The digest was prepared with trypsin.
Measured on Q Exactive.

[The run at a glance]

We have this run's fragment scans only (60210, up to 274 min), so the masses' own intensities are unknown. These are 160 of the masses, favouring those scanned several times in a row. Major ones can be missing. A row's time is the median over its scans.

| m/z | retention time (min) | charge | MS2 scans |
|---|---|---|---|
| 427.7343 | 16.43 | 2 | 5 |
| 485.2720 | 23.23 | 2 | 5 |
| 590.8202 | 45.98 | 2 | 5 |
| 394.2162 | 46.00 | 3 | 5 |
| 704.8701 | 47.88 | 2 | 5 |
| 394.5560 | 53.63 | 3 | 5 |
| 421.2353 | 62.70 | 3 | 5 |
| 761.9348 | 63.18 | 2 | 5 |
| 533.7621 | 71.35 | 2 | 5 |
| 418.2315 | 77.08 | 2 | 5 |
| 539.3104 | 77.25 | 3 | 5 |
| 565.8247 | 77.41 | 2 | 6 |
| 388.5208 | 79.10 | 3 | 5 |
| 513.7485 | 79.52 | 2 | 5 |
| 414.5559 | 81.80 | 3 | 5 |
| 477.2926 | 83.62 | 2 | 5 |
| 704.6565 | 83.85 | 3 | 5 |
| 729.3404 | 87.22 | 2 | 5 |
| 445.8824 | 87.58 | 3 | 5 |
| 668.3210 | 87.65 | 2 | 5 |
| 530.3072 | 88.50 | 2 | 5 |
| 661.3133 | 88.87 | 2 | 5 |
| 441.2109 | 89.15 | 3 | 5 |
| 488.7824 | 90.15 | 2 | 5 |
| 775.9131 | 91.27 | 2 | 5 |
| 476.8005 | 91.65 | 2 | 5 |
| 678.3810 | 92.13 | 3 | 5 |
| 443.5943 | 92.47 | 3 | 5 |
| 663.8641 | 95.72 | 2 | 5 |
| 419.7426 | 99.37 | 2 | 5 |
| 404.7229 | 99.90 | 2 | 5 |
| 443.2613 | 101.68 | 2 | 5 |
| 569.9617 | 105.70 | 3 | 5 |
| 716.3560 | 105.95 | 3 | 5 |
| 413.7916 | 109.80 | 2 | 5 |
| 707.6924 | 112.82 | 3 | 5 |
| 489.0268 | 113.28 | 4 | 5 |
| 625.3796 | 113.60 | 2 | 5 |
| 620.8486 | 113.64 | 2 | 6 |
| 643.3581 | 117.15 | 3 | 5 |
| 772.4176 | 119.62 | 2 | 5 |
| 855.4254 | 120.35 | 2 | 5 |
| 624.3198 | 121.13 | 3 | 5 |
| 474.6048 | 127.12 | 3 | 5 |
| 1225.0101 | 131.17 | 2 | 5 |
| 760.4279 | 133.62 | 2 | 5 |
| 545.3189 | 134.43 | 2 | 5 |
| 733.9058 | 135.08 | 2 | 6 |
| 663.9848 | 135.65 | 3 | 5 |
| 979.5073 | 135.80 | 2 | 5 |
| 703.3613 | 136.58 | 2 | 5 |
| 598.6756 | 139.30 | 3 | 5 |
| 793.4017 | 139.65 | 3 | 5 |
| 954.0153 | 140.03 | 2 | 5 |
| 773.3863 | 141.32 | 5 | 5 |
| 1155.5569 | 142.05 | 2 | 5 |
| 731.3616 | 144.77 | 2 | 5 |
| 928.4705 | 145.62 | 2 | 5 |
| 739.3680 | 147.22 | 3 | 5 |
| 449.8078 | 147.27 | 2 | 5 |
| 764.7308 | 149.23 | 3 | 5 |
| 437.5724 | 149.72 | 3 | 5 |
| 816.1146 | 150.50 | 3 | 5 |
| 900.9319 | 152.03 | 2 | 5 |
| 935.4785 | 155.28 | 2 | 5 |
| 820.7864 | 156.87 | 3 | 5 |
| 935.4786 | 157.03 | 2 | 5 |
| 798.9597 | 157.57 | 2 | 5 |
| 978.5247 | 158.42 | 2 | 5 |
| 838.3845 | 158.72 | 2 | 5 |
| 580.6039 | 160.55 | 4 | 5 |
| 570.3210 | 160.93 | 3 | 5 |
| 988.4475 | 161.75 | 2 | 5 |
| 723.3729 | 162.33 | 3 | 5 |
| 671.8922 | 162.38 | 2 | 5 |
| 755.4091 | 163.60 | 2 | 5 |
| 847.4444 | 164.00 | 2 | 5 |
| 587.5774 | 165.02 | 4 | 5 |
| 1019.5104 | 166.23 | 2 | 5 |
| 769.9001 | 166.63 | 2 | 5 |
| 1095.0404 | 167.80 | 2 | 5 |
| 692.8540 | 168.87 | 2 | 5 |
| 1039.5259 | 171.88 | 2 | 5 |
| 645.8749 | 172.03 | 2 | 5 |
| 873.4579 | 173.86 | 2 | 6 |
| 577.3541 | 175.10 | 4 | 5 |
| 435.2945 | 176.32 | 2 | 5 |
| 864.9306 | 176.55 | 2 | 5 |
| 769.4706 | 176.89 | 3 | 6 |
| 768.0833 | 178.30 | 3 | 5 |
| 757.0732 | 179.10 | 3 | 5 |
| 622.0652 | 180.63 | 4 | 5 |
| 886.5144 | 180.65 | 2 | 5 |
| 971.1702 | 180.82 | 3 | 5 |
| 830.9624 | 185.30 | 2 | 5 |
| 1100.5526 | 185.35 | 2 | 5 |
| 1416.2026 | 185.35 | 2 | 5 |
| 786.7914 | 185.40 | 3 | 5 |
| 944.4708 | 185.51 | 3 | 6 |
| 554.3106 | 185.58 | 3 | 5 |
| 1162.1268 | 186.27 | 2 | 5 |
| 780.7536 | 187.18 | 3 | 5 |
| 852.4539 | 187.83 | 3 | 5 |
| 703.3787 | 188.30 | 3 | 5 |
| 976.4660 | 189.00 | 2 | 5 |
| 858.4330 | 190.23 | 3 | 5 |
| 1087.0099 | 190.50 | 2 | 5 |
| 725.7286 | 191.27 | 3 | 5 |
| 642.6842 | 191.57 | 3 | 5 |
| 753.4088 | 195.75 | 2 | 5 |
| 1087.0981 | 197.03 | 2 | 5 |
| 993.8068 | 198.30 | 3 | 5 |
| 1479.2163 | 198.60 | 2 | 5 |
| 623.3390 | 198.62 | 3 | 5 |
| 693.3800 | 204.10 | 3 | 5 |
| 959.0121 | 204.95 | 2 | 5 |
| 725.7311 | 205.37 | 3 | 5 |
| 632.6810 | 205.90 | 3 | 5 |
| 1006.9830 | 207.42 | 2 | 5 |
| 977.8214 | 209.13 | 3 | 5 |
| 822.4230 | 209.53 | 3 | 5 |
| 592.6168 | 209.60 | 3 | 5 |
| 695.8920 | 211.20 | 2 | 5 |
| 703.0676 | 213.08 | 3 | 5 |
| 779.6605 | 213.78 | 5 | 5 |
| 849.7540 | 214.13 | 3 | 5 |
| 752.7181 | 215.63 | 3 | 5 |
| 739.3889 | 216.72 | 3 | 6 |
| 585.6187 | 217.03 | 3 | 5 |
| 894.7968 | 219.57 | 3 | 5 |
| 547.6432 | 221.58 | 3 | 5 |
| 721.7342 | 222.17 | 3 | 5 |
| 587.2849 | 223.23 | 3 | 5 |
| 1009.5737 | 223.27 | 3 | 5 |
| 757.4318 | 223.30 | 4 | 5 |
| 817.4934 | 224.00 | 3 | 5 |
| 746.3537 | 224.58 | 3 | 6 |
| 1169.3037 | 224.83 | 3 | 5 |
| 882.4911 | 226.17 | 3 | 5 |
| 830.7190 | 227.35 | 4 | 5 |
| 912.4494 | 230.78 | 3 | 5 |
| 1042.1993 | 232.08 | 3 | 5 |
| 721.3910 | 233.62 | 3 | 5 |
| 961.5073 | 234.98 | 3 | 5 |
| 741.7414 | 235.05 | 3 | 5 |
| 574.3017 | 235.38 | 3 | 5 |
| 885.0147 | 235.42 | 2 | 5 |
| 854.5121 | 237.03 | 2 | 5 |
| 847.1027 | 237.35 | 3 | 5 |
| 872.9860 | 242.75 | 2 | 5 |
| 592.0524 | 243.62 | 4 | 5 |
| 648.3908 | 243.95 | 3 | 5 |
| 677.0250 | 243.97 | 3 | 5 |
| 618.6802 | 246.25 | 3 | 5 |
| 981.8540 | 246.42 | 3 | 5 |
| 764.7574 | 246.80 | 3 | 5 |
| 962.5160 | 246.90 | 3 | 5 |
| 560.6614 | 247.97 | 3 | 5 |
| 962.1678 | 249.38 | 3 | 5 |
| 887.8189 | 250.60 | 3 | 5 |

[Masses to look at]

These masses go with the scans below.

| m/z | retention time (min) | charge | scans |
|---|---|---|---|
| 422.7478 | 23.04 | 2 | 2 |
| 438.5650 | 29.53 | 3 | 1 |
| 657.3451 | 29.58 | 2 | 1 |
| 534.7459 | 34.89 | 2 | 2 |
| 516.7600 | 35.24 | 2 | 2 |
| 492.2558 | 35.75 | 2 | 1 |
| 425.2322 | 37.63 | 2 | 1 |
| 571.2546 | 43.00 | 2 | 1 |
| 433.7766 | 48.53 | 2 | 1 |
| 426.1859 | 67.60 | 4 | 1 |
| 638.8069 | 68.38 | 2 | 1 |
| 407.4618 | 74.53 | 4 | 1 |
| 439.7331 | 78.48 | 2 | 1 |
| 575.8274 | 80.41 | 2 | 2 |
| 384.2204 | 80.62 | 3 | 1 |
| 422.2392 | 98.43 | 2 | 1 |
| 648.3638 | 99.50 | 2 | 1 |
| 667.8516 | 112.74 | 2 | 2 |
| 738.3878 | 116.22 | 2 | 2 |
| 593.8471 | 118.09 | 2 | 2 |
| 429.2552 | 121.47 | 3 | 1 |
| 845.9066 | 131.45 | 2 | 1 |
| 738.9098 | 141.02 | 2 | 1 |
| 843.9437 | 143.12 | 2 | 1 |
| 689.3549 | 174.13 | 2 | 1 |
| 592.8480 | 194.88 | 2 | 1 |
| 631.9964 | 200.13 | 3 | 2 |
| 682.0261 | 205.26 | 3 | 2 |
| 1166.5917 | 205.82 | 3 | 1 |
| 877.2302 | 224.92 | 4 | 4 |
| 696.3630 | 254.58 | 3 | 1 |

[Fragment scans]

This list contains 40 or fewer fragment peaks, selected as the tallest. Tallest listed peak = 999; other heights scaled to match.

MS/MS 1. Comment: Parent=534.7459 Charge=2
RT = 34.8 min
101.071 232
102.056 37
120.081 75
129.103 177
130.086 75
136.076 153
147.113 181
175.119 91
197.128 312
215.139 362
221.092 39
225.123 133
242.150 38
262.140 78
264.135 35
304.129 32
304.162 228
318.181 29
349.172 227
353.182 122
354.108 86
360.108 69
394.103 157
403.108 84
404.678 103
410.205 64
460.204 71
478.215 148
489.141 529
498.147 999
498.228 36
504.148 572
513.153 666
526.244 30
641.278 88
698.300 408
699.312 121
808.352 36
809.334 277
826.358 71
Assigned peaks: 147.113 y1 +K, 262.140 y2 +D, 349.172 y3 +S, 478.215 y4 +E, 641.278 y5 +Y, 698.300 y6 +G, 826.358 y7 +Q, 129.103 y1-H2O, 130.086 y1-NH3, 460.204 y4-H2O, 808.352 y7-H2O, 809.334 y7-NH3, 404.678 y7-H2O^2, 225.123 b2-H2O, 353.182 b3-H2O, 410.205 b4-H2O, 102.056 a1, 215.139 a2, 101.071 imm(Q), 136.076 imm(Y)
First choice: ELQGYESDK
Confidence: 0.99

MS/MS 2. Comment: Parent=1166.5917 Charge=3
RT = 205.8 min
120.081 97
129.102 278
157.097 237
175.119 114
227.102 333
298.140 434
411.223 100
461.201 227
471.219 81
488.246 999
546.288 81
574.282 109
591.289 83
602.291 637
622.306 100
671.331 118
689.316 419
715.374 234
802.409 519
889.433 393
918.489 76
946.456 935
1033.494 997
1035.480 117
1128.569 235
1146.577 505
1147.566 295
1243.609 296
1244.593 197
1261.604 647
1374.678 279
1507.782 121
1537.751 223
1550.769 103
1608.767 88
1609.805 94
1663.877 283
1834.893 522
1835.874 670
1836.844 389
Assigned peaks: 175.119 y1 +R, 488.246 y4 +PSE, 602.291 y5 +N, 715.374 y6 +I, 802.409 y7 +S, 889.433 y8 +S, 946.456 y9 +G, 1033.494 y10 +S, 1146.577 y11 +I, 1261.604 y12 +D, 1374.678 y13 +L, 1537.751 y14 +Y, 1608.767 y15 +A, 1834.893 y17 +PE, 157.097 b1 +(carb)-I, 1243.609 b12, 622.306 b12^2, 1663.877 b16, 471.219 y4-NH3, 1128.569 y11-H2O, 1244.593 y12-NH3, 129.102 a1, 227.102 internal-PE, 298.140 internal-PEA, 411.223 internal-LPEA, 461.201 internal-PEAY, 689.316 internal-PEAYLD, 120.081 imm(F)
First choice: (carb)-IFNGSGKPIDNGPPILPEAYLDISGSSINPSER
Confidence: 0.80

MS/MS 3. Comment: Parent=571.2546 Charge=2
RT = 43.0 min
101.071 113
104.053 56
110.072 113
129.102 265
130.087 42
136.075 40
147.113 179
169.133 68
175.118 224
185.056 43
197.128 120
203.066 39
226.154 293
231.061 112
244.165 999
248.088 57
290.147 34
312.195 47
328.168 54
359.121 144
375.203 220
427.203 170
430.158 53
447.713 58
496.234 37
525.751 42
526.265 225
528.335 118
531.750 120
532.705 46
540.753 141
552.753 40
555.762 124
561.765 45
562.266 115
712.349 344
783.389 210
Assigned peaks: 175.118 y1 +R, 290.147 y2 +D, 427.203 y3 +H, 526.265 y4 +V, 712.349 y5 +W, 783.389 y6 +A, 231.061 b2 +DD, 359.121 b3 +Q, 430.158 b4 +A, 447.713 y7-NH3^2, 203.066 a2, 101.071 imm(Q), 110.072 imm(H)
First choice: DDQAWVHDR
Confidence: 0.99

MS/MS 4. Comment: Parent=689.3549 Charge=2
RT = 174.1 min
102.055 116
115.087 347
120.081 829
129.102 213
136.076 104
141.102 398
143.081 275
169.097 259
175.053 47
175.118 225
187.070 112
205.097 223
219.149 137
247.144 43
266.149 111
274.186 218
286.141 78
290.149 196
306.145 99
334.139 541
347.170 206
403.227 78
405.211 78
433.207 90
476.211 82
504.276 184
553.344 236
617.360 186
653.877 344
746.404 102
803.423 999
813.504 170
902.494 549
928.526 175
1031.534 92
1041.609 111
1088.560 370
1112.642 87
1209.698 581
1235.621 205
Assigned peaks: 175.118 y1 +R, 274.186 y2 +V, 403.227 y3 +E, 504.276 y4 +T, 617.360 y5 +I, 746.404 y6 +E, 803.423 y7 +G, 902.494 y8 +V, 1031.534 y9 +E, 1088.560 y10 +G, 1235.621 y11 +F, 143.081 b1 +(carb)-V, 290.149 b2 +F, 347.170 b3 +G, 476.211 b4 +E, 115.087 a1, 187.070 internal-GE, 205.097 internal-FG, 286.141 internal-GEV, 334.139 internal-FGE, 433.207 internal-FGEV, 102.055 imm(E), 120.081 imm(F)
First choice: (carb)-VFGEVGEITEVR
Confidence: 0.85

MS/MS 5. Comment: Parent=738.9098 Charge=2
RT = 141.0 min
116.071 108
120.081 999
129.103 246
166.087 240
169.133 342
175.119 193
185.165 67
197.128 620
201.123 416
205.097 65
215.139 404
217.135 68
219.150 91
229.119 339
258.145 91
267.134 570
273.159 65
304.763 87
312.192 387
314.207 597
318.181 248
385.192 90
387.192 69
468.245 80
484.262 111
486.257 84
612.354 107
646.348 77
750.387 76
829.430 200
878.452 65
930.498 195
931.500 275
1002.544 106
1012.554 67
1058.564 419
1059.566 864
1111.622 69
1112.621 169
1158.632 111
Assigned peaks: nothing assigned
First choice: no reliable match

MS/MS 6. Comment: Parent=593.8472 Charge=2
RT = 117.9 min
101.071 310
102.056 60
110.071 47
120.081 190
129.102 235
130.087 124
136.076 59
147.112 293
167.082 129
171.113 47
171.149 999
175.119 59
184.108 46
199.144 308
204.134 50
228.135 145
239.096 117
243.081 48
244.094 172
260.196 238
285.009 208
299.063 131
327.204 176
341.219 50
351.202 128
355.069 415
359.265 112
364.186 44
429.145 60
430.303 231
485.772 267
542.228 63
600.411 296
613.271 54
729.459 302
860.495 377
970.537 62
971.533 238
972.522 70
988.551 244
Assigned peaks: 147.112 y1 +K, 260.196 y2 +L, 359.265 y3 +V, 430.303 y4 +A, 600.411 y6 +GL, 729.459 y7 +E, 860.495 y8 +M, 988.551 y9 +Q, 199.144 b2 +VV, 327.204 b3 +Q, 129.102 y1-H2O, 130.087 y1-NH3, 970.537 y9-H2O, 971.533 y9-NH3, 485.772 y9-H2O^2, 171.149 a2, 171.113 internal-GL, 228.135 internal-VQ, 341.219 internal-GLAV, 101.071 imm(Q), 102.056 imm(E)
First choice: VVQMEGLAVLK
Confidence: 0.99

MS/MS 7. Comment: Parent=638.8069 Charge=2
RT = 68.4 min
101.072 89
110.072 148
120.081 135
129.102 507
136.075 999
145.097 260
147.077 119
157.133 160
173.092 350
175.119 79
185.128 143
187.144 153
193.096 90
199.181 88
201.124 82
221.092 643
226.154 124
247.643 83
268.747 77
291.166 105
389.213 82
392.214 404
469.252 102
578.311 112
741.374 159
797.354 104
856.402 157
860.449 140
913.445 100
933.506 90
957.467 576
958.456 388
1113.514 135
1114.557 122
Assigned peaks: 291.166 y3 +GSK, 392.214 y4 +T, 578.311 y6 +SV, 741.374 y7 +Y, 856.402 y8 +D, 957.467 y9 +T, 221.092 b2 +YG, 129.102 y1-H2O, 193.096 a2, 201.124 internal-VT, 136.075 imm(Y)
First choice: YGVTDYSVTGSK
Confidence: 0.99

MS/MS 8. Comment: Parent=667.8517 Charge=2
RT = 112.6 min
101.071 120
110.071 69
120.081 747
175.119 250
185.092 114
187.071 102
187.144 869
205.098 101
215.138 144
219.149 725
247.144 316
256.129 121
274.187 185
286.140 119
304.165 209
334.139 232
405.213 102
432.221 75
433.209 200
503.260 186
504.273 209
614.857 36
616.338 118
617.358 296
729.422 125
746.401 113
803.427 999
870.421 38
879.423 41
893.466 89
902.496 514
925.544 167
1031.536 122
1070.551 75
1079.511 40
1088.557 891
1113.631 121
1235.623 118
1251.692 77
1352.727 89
Against scan 4, the neutral mass is about 43.01 Da lighter. The peaks in common include that scan's y4, y5, y6, y7, y8, y9, y10 and y11. Moved by the same mass: scan 4's b2 to 247.144, b3 to 304.165, b4 to 433.209.
Assigned peaks: 175.119 y1 +R, 274.187 y2 +V, 504.273 y4 +TE, 617.358 y5 +I, 746.401 y6 +E, 803.427 y7 +G, 902.496 y8 +V, 1031.536 y9 +E, 1088.557 y10 +G, 1235.623 y11 +F, 247.144 b2 +VF, 304.165 b3 +G, 433.209 b4 +E, 1070.551 y10-H2O, 219.149 a2, 405.213 a4, 187.071 internal-GE, 205.098 internal-FG, 286.140 internal-GEV, 334.139 internal-FGE, 120.081 imm(F)
First choice: VFGEVGEITEVR
Confidence: 0.99
Another precursor seems to contribute: TITGFQTHSTPVLLAAGER, charge 3, m/z 667.03; its peaks: 215.138 b2, 432.221 y4, 503.260 y5, 616.338 y6, 729.422 y7, 925.544 y9, 1113.631 y11

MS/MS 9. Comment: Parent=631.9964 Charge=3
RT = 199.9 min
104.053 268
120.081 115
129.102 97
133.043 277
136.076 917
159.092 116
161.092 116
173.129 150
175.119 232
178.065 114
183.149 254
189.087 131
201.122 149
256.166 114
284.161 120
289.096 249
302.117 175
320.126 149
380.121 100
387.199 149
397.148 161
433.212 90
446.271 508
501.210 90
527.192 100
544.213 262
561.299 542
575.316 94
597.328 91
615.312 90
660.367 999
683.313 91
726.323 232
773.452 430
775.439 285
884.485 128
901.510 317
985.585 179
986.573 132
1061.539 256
Assigned peaks: 175.119 y1 +R, 446.271 y4 +TAV, 561.299 y5 +D, 660.367 y6 +V, 773.452 y7 +I, 901.510 y8 +Q, 1061.539 y9 +C(cam), 189.087 b2 +TS, 320.126 b3 +M, 433.212 b4 +I, 884.485 y8-NH3, 302.117 b3-H2O, 615.312 b6-H2O, 161.092 a2, 173.129 internal-IS-CO, 201.122 internal-IS, 289.096 internal-C(cam)Q, 104.053 imm(M), 133.043 imm(C(cam))
First choice: TSMISLTVC(cam)QIVDTAVR
Confidence: 0.99

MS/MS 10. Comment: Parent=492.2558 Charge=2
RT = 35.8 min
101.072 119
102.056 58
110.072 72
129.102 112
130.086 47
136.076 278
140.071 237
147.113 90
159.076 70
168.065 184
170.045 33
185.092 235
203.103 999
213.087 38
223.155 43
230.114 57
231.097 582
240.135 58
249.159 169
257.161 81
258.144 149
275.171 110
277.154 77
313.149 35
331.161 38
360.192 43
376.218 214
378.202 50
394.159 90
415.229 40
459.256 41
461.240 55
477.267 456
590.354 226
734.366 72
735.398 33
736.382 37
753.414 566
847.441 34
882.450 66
Assigned peaks: 147.113 y1 +K, 275.171 y2 +Q, 376.218 y3 +T, 477.267 y4 +T, 590.354 y5 +I, 753.414 y6 +Y, 882.450 y7 +E, 231.097 b2 +TE, 394.159 b3 +Y, 129.102 y1-H2O, 130.086 y1-NH3, 257.161 y2-H2O, 258.144 y2-NH3, 459.256 y4-H2O, 735.398 y6-H2O, 736.382 y6-NH3, 213.087 b2-H2O, 203.103 a2, 230.114 internal-TQ, 249.159 internal-YI-CO, 277.154 internal-YI, 313.149 internal-TTQ-H2O, 331.161 internal-TTQ, 360.192 internal-YIT-H2O, 378.202 internal-YIT, 101.072 imm(Q), 102.056 imm(E), 136.076 imm(Y)
First choice: TEYITTQK
Confidence: 0.99

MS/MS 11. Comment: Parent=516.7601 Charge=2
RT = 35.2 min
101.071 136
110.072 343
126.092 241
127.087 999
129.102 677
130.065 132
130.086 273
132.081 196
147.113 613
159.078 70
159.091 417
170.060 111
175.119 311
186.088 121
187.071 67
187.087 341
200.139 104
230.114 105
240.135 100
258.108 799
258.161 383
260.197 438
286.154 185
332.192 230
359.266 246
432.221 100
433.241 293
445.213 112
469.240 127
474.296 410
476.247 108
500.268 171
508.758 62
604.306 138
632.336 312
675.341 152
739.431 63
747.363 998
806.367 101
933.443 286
Assigned peaks: 147.113 y1 +K, 332.192 y3 +GQ, 433.241 y4 +T, 632.336 y6 +AQ, 747.363 y7 +D, 933.443 y8 +W, 286.154 b2 +VW, 129.102 y1-H2O, 130.086 y1-NH3, 258.161 a2, 101.071 imm(Q), 159.091 imm(W)
First choice: VWDAQTGQK
Confidence: 0.98

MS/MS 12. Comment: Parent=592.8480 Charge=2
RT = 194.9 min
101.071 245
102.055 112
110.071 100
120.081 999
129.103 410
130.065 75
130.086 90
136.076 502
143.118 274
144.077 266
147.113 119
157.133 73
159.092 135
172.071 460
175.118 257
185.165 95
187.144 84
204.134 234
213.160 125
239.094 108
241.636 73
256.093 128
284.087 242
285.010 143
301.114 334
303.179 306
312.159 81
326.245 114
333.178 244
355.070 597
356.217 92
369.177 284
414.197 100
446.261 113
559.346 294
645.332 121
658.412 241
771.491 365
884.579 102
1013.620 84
Assigned peaks: 147.113 y1 +K, 204.134 y2 +G, 333.178 y3 +E, 446.261 y4 +I, 559.346 y5 +L, 658.412 y6 +V, 771.491 y7 +L, 884.579 y8 +I, 1013.620 y9 +E, 172.071 b1 +(carb)-Q, 301.114 b2 +E, 414.197 b3 +I, 129.103 y1-H2O, 130.086 y1-NH3, 284.087 b2-NH3, 144.077 a1, 326.245 internal-ILV, 356.217 internal-EIL, 101.071 imm(Q), 102.055 imm(E)
First choice: (carb)-QEILVLIEGK
Confidence: 0.90

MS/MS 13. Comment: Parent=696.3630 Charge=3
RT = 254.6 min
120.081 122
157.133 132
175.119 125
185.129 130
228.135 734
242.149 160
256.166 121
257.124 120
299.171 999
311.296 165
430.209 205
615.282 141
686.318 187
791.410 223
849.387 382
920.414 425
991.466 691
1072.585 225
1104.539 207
Assigned peaks: 175.119 y1 +R, 615.282 y5, 686.318 y6 +A, 849.387 y7 +Y, 920.414 y8 +A, 991.466 y9 +A, 1104.539 y10 +L, 228.135 b2 +(carb)-AL, 299.171 b3 +A, 430.209 b4 +M, 157.133 internal-LA-CO, 185.129 internal-LA, 242.149 internal-QL, 256.166 internal-LAA, 257.124 internal-GAQ
First choice: (carb)-ALAMLALGAQLAAYASSHER
Confidence: 0.90

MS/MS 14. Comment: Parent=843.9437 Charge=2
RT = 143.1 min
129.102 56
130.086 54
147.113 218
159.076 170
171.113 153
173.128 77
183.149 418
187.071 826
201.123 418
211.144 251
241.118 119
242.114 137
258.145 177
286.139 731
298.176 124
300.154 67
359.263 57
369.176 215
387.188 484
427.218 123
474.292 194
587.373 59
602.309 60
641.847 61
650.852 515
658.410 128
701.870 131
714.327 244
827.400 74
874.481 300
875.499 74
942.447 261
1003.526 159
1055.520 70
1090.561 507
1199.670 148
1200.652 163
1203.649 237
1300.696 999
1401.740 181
Assigned peaks: 147.113 y1 +K, 359.263 y3 +LV, 474.292 y4 +D, 874.481 y8, 1003.526 y9 +E, 1090.561 y10 +S, 1203.649 y11 +L, 1300.696 y12 +P, 650.852 y12^2, 1401.740 y13 +T, 187.071 b2 +DA, 286.139 b3 +V, 387.188 b4 +T, 129.102 y1-H2O, 130.086 y1-NH3, 641.847 y12-H2O^2, 369.176 b4-H2O, 159.076 a2, 258.145 a3, 171.113 internal-AV, 173.128 internal-VT-CO, 183.149 internal-PL-CO, 201.123 internal-VT, 211.144 internal-PL, 298.176 internal-VTP, 300.154 internal-EAV, 427.218 internal-PLSE
First choice: DAVTPLSETEAVDLVK
Confidence: 0.99

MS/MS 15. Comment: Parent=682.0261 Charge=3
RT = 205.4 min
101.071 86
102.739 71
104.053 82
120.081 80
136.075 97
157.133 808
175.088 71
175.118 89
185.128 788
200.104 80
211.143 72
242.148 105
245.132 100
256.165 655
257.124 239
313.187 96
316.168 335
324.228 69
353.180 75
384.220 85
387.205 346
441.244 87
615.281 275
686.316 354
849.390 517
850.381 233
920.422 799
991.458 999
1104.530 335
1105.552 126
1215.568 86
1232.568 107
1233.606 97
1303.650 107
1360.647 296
Against scan 13, this peptide measures about 43.01 Da lighter. Recurring here: scan 13's y1, y5, y6, y7, y8, y9 and y10. Moved by the same mass: scan 13's b2 to 185.128, b3 to 256.165, b4 to 387.205.
Assigned peaks: 175.118 y1 +R, 615.281 y5, 686.316 y6 +A, 849.390 y7 +Y, 920.422 y8 +A, 991.458 y9 +A, 1104.530 y10 +L, 1303.650 y12 +AQ, 1360.647 y13 +G, 185.128 b2 +AL, 256.165 b3 +A, 387.205 b4 +M, 1215.568 y11-NH3, 157.133 a2, 200.104 internal-AQ, 242.148 internal-QL, 245.132 internal-ML, 257.124 internal-GAQ, 313.187 internal-AQL, 316.168 internal-LAM, 384.220 internal-AQLA, 101.071 imm(Q), 104.053 imm(M), 136.075 imm(Y)
First choice: ALAMLALGAQLAAYASSHER
Confidence: 0.99

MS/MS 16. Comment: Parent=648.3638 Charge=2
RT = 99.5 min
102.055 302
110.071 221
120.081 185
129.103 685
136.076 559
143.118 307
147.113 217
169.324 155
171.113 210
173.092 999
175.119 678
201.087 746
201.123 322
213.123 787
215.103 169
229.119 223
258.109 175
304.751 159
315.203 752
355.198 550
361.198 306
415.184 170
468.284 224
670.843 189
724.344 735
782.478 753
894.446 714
Assigned peaks: nothing assigned
First choice: unassigned

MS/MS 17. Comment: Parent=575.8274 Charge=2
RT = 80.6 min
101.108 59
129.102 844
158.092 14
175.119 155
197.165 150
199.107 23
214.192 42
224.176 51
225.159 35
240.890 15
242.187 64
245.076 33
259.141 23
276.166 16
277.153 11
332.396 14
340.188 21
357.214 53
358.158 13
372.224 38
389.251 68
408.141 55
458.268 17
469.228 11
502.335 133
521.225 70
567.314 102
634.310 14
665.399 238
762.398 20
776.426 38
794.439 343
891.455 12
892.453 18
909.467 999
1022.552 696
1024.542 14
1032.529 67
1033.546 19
Assigned peaks: 175.119 y1 +R, 276.166 y2 +T, 389.251 y3 +L, 502.335 y4 +L, 665.399 y5 +Y, 794.439 y6 +E, 909.467 y7 +D, 1022.552 y8 +L, 242.187 b2 +KL, 357.214 b3 +D, 762.398 b6 +EYL, 158.092 y1-NH3, 259.141 y2-NH3, 372.224 y3-NH3, 776.426 y6-H2O, 891.455 y7-H2O, 224.176 b2-H2O, 225.159 b2-NH3, 340.188 b3-NH3, 469.228 b4-NH3, 101.108 a1, 214.192 a2, 567.314 precursor-NH3^2, 245.076 internal-DE, 277.153 internal-YL, 358.158 internal-LDE, 408.141 internal-DEY, 521.225 internal-LDEY
First choice: KLDEYLLTR
Confidence: 0.99

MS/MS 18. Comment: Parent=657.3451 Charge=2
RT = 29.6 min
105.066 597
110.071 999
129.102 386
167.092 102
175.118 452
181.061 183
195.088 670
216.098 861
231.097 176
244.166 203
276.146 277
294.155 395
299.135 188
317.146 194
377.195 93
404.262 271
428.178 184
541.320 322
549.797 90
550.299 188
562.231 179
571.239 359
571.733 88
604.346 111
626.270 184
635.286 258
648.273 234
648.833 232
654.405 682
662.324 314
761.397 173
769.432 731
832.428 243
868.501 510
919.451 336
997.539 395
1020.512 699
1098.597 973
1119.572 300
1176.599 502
Assigned peaks: 175.118 y1 +R, 404.262 y3 +TK, 541.320 y4 +H, 654.405 y5 +L, 769.432 y6 +D, 868.501 y7 +V, 997.539 y8 +E, 1098.597 y9 +T, 549.797 y9^2, 216.098 b2 +SQ, 317.146 b3 +T, 299.135 b3-H2O, 428.178 b4-H2O, 648.833 precursor-NH3^2, 231.097 internal-TE, 110.071 imm(H)
First choice: SQTEVDLHTKR
Confidence: 0.99

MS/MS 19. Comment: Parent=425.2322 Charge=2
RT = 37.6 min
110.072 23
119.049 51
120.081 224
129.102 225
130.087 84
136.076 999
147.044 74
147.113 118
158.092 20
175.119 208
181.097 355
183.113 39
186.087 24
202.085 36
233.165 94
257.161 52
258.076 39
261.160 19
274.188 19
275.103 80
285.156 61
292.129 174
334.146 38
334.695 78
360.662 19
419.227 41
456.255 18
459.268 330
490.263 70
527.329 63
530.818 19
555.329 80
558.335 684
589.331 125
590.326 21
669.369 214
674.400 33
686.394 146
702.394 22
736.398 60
Assigned peaks: 175.119 y1 +R, 274.188 y2 +V, 459.268 y4 +GQ, 558.335 y5 +V, 686.394 y6 +Q, 292.129 b2 +YQ, 158.092 y1-NH3, 257.161 y2-NH3, 669.369 y6-NH3, 275.103 b2-NH3, 186.087 internal-GQ, 285.156 internal-QVG, 136.076 imm(Y)
First choice: YQVGQVR
Confidence: 0.90

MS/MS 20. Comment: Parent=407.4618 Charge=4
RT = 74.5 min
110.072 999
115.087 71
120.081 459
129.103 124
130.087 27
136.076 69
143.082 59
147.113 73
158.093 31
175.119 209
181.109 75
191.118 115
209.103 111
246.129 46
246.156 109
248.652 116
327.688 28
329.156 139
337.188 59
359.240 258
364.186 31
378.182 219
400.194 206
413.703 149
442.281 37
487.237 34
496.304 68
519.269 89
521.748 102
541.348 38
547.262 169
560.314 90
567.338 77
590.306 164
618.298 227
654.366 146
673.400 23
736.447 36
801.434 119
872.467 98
Assigned peaks: 175.119 y1 +R, 246.156 y2 +A, 359.240 y3 +L, 496.304 y4 +H, 248.652 y4^2, 567.338 y5 +A, 654.366 y6 +S, 327.688 y6^2, 801.434 y7 +F, 872.467 y8 +A, 329.156 b3 +RGD, 400.194 b4 +A, 547.262 b5 +F, 618.298 b6 +A, 378.182 b7^2 +H, 413.703 b8^2 +A, 487.237 b9^2 +F, 158.093 y1-NH3, 521.748 b10-H2O^2, 519.269 a5, 590.306 a6, 181.109 internal-AH-CO, 209.103 internal-AH, 110.072 imm(H), 120.081 imm(F)
First choice: RGDAFAHAFSAHLAR
Confidence: 0.99

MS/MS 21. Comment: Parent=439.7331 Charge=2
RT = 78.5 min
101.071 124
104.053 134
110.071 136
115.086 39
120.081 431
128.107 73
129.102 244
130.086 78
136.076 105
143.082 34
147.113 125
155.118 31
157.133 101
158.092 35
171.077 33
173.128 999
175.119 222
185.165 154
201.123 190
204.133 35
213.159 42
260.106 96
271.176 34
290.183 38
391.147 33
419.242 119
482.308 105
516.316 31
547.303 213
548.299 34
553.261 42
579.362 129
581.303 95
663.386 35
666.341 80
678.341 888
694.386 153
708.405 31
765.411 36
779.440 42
Assigned peaks: 175.119 y1 +R, 419.242 y3 +ML, 547.303 y4 +Q, 678.341 y5 +M, 201.123 b2 +TV, 158.092 y1-NH3, 271.176 y2-NH3, 173.128 a2, 260.106 internal-MQ, 391.147 internal-MQM, 101.071 imm(Q), 104.053 imm(M)
First choice: TVMQMLR
Confidence: 0.95

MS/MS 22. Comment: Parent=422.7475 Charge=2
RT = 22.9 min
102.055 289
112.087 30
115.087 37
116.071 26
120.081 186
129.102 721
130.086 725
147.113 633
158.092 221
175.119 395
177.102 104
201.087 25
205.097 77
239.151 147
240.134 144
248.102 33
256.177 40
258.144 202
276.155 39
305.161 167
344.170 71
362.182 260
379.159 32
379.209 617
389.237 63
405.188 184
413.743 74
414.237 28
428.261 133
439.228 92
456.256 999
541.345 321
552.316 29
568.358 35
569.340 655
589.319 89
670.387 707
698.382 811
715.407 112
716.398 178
Assigned peaks: 147.113 y1 +K, 276.155 y2 +E, 389.237 y3 +L, 589.319 y5 +AE, 256.177 b2 +VR, 456.256 b4 +AE, 569.340 b5 +L, 698.382 b6 +E, 129.102 y1-H2O, 130.086 y1-NH3, 258.144 y2-H2O, 239.151 b2-NH3, 439.228 b4-NH3, 552.316 b5-NH3, 428.261 a4, 541.345 a5, 670.387 a6, 413.743 precursor-H2O^2, 414.237 precursor-NH3^2, 201.087 internal-AE, 102.055 imm(E), 112.087 imm(R-NH3)
First choice: VRAELEK
Confidence: 0.75

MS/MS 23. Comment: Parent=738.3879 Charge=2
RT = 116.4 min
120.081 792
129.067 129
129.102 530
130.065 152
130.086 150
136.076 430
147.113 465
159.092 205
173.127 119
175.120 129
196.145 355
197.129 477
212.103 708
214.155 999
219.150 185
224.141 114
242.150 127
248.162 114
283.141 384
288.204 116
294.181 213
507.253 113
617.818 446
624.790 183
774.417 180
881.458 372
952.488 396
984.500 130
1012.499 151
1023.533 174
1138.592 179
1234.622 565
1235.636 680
Assigned peaks: nothing assigned
First choice: unassigned

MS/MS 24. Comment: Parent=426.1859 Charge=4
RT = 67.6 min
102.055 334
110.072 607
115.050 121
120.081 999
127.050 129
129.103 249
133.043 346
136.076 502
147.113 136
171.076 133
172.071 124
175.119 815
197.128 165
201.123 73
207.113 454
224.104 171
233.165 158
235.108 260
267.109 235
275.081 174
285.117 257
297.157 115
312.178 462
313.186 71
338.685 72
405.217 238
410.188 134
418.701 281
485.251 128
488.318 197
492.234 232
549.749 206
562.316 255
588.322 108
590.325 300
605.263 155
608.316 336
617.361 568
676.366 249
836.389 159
Assigned peaks: 175.119 y1 +R, 312.178 y2 +H, 562.316 y4 +HI, 676.366 y5 +N, 338.685 y5^2, 836.389 y6 +C(cam), 418.701 y6^2, 492.234 y7^2 +F, 549.749 y8^2 +D, 115.050 b2 +GG, 275.081 b3 +C(cam), 410.188 y6-NH3^2, 605.263 y9-H2O^2, 201.123 internal-TV, 102.055 imm(E), 110.072 imm(H), 120.081 imm(F), 133.043 imm(C(cam))
First choice: GGC(cam)TVEDFC(cam)NHIHR
Confidence: 0.99

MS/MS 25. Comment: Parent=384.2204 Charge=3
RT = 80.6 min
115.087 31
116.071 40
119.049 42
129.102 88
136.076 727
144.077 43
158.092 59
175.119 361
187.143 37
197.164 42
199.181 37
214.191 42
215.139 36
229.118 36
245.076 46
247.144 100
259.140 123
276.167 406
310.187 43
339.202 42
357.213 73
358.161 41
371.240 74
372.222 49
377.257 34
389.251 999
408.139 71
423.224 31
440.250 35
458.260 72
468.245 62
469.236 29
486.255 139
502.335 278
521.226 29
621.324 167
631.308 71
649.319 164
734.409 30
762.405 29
Same neutral mass as scan 17, in a different charge state and at about the same time. Recurring here: that scan's b3, b6, y1, y2, y3 and y4.
Assigned peaks: 175.119 y1 +R, 276.167 y2 +T, 389.251 y3 +L, 502.335 y4 +L, 357.213 b3 +KLD, 486.255 b4 +E, 649.319 b5 +Y, 762.405 b6 +L, 158.092 y1-NH3, 259.140 y2-NH3, 371.240 y3-H2O, 372.222 y3-NH3, 339.202 b3-H2O, 468.245 b4-H2O, 631.308 b5-H2O, 214.191 a2, 458.260 a4, 621.324 a5, 734.409 a6, 187.143 internal-LT-CO, 215.139 internal-LT, 229.118 internal-LD, 245.076 internal-DE, 358.161 internal-LDE, 408.139 internal-DEY, 521.226 internal-LDEY, 136.076 imm(Y)
First choice: KLDEYLLTR
Confidence: 0.99

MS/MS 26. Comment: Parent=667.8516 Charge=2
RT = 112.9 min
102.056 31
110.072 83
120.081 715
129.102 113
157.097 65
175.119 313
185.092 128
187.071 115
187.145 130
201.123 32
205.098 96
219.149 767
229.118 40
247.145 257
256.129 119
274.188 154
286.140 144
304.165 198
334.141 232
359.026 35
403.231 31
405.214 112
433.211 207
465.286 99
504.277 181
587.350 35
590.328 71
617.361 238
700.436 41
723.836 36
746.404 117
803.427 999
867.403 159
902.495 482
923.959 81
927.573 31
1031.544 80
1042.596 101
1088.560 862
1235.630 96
Same precursor as scan 8 and at about the same time. Recurring here: that scan's y4, y5, y6, y7, y8, y9, y10 and y11.
Assigned peaks: 175.119 y1 +R, 274.188 y2 +V, 403.231 y3 +E, 504.277 y4 +T, 617.361 y5 +I, 746.404 y6 +E, 803.427 y7 +G, 902.495 y8 +V, 1031.544 y9 +E, 1088.560 y10 +G, 1235.630 y11 +F, 247.145 b2 +VF, 304.165 b3 +G, 433.211 b4 +E, 219.149 a2, 405.214 a4, 129.102 internal-VG-CO, 157.097 internal-VG, 187.071 internal-GE, 201.123 internal-EV-CO, 205.098 internal-FG, 229.118 internal-EV, 286.140 internal-GEV, 334.141 internal-FGE, 102.056 imm(E), 120.081 imm(F)
First choice: VFGEVGEITEVR
Confidence: 0.99

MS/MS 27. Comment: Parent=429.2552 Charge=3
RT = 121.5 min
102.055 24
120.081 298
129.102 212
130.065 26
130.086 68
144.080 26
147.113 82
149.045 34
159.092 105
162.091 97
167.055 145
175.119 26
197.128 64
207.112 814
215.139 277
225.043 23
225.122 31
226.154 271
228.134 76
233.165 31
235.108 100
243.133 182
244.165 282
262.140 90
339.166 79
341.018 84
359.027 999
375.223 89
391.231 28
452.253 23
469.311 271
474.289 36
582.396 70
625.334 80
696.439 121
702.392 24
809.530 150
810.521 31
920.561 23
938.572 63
Assigned peaks: 147.113 y1 +K, 244.165 y2 +P, 469.311 y4 +PK, 582.396 y5 +L, 696.439 y6 +N, 809.530 y7 +L, 938.572 y8 +E, 235.108 b2 +SF, 129.102 y1-H2O, 130.086 y1-NH3, 226.154 y2-H2O, 920.561 y8-H2O, 207.112 a2, 215.139 internal-LE-CO, 225.122 internal-LE-H2O, 228.134 internal-LN, 243.133 internal-LE, 102.055 imm(E), 120.081 imm(F)
First choice: SFLELNLPKPK
Confidence: 0.99

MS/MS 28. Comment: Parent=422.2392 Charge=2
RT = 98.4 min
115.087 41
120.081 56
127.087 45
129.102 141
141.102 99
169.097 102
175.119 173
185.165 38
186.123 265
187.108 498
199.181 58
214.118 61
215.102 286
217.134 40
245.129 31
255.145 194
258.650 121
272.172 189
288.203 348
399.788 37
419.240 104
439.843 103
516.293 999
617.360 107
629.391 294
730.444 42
Assigned peaks: 175.119 y1 +R, 272.172 y2 +P, 419.240 y3 +F, 516.293 y4 +P, 258.650 y4^2, 215.102 b2 +DV, 255.145 y2-NH3, 187.108 a2, 217.134 internal-PF-CO, 245.129 internal-PF, 120.081 imm(F)
First choice: DVIPFPR
Confidence: 0.90

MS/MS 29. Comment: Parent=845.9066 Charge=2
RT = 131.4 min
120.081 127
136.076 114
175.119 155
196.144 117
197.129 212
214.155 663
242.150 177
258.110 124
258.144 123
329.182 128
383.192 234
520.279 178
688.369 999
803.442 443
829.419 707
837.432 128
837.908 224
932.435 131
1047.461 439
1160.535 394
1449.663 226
Assigned peaks: 520.279 y4, 688.369 y6 +PA, 932.435 y8 +ED, 1047.461 y9 +D, 1160.535 y10 +L, 1449.663 y13 +SAM, 242.150 b2 +QL, 329.182 b3 +S, 258.144 y2-H2O, 383.192 b4-NH3, 214.155 a2
First choice: QLSAMLDEDPALMEK
Confidence: 0.99

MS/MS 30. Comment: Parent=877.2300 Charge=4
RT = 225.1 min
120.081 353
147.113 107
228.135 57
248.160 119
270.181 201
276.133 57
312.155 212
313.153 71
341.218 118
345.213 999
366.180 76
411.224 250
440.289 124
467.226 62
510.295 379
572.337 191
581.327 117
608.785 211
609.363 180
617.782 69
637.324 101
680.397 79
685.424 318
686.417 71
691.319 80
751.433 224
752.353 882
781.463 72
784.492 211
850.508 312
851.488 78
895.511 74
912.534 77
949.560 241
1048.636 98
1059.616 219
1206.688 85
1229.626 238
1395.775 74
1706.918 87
Assigned peaks: 147.113 y1 +K, 248.160 y2 +T, 345.213 y3 +P, 572.337 y5 +NI, 685.424 y6 +L, 784.492 y7 +V, 912.534 y8 +Q, 1059.616 y9 +F, 1206.688 y10 +F, 1706.918 y15, 1229.626 y23^2, 270.181 b3 +VGL, 440.289 b5 +VA, 751.433 b8 +PVD, 850.508 b9 +V, 949.560 b10 +V, 1048.636 b11 +V, 895.511 y8-NH3, 1395.775 b15-H2O, 228.135 internal-QV, 276.133 internal-FQ, 312.155 internal-PVD, 341.218 internal-QVL, 366.180 internal-PPGN, 411.224 internal-PVDV, 467.226 internal-PPGNT, 510.295 internal-PVDVV, 609.363 internal-PVDVVV, 120.081 imm(F)
First choice: VGLVAPVDVVVPPGNTGLDPSQTSFFQVLNIPTK
Confidence: 0.90

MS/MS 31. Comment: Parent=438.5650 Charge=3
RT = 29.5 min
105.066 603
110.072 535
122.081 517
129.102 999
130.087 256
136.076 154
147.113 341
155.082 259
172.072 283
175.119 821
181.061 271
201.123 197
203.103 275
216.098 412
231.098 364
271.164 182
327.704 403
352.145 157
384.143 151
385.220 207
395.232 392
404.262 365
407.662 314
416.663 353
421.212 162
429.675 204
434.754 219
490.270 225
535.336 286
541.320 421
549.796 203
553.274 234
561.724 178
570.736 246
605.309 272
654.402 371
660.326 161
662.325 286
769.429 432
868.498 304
Same neutral mass as scan 18, at another charge and at about the same time. The peaks in common include scan 18's b2, y1, y3, y4, y5, y6, y7 and y9^2.
Assigned peaks: 175.119 y1 +R, 404.262 y3 +TK, 541.320 y4 +H, 271.164 y4^2, 654.402 y5 +L, 327.704 y5^2, 769.429 y6 +D, 385.220 y6^2, 868.498 y7 +V, 434.754 y7^2, 549.796 y9^2 +TE, 216.098 b2 +SQ, 490.270 y8-H2O^2, 605.309 y10-NH3^2, 203.103 internal-TE-CO, 231.098 internal-TE, 110.072 imm(H)
First choice: SQTEVDLHTKR
Confidence: 0.99

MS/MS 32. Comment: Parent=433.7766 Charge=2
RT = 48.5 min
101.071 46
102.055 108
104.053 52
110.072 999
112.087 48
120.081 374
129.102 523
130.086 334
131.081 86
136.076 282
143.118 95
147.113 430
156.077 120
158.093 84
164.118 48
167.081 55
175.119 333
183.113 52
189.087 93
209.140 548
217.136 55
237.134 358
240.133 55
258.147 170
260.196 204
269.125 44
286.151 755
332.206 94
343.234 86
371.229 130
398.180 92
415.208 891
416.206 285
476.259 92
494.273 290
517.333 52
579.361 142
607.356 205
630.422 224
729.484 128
Assigned peaks: 147.113 y1 +K, 260.196 y2 +L, 517.333 y5 +SGI, 630.422 y6 +I, 729.484 y7 +V, 237.134 b2 +HV, 494.273 b5 +ISG, 607.356 b6 +I, 129.102 y1-H2O, 130.086 y1-NH3, 332.206 b3-H2O, 476.259 b5-H2O, 209.140 a2, 579.361 a6, 371.229 internal-ISGI, 110.072 imm(H)
First choice: HVISGILK
Confidence: 0.99

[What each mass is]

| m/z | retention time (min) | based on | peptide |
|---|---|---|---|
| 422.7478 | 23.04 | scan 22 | VRAELEK (uncertain) |
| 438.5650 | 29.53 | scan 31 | SQTEVDLHTKR |
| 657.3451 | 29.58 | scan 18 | SQTEVDLHTKR |
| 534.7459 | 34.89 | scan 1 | ELQGYESDK |
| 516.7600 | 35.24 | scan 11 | VWDAQTGQK |
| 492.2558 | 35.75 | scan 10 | TEYITTQK |
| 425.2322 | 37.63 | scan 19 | YQVGQVR |
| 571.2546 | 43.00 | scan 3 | DDQAWVHDR |
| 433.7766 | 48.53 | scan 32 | HVISGILK |
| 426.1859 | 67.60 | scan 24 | GGC(cam)TVEDFC(cam)NHIHR |
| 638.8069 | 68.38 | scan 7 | YGVTDYSVTGSK |
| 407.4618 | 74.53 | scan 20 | RGDAFAHAFSAHLAR |
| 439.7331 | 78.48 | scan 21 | TVMQMLR |
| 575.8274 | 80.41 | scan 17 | KLDEYLLTR |
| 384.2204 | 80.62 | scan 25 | KLDEYLLTR |
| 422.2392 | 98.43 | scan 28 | DVIPFPR |
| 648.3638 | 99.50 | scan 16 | no label |
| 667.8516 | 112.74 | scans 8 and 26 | VFGEVGEITEVR |
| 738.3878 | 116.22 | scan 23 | no label |
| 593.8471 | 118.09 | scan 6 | VVQMEGLAVLK |
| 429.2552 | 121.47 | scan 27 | SFLELNLPKPK |
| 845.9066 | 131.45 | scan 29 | QLSAMLDEDPALMEK |
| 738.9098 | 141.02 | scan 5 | no label |
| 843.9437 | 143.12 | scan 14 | DAVTPLSETEAVDLVK |
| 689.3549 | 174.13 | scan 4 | (carb)-VFGEVGEITEVR |
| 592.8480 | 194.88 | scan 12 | (carb)-QEILVLIEGK |
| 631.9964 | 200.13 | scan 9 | TSMISLTVC(cam)QIVDTAVR |
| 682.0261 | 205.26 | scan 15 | ALAMLALGAQLAAYASSHER |
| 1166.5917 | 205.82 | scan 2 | (carb)-IFNGSGKPIDNGPPILPEAYLDISGSSINPSER (uncertain) |
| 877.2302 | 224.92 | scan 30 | VGLVAPVDVVVPPGNTGLDPSQTSFFQVLNIPTK |
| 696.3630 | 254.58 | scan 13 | (carb)-ALAMLALGAQLAAYASSHER |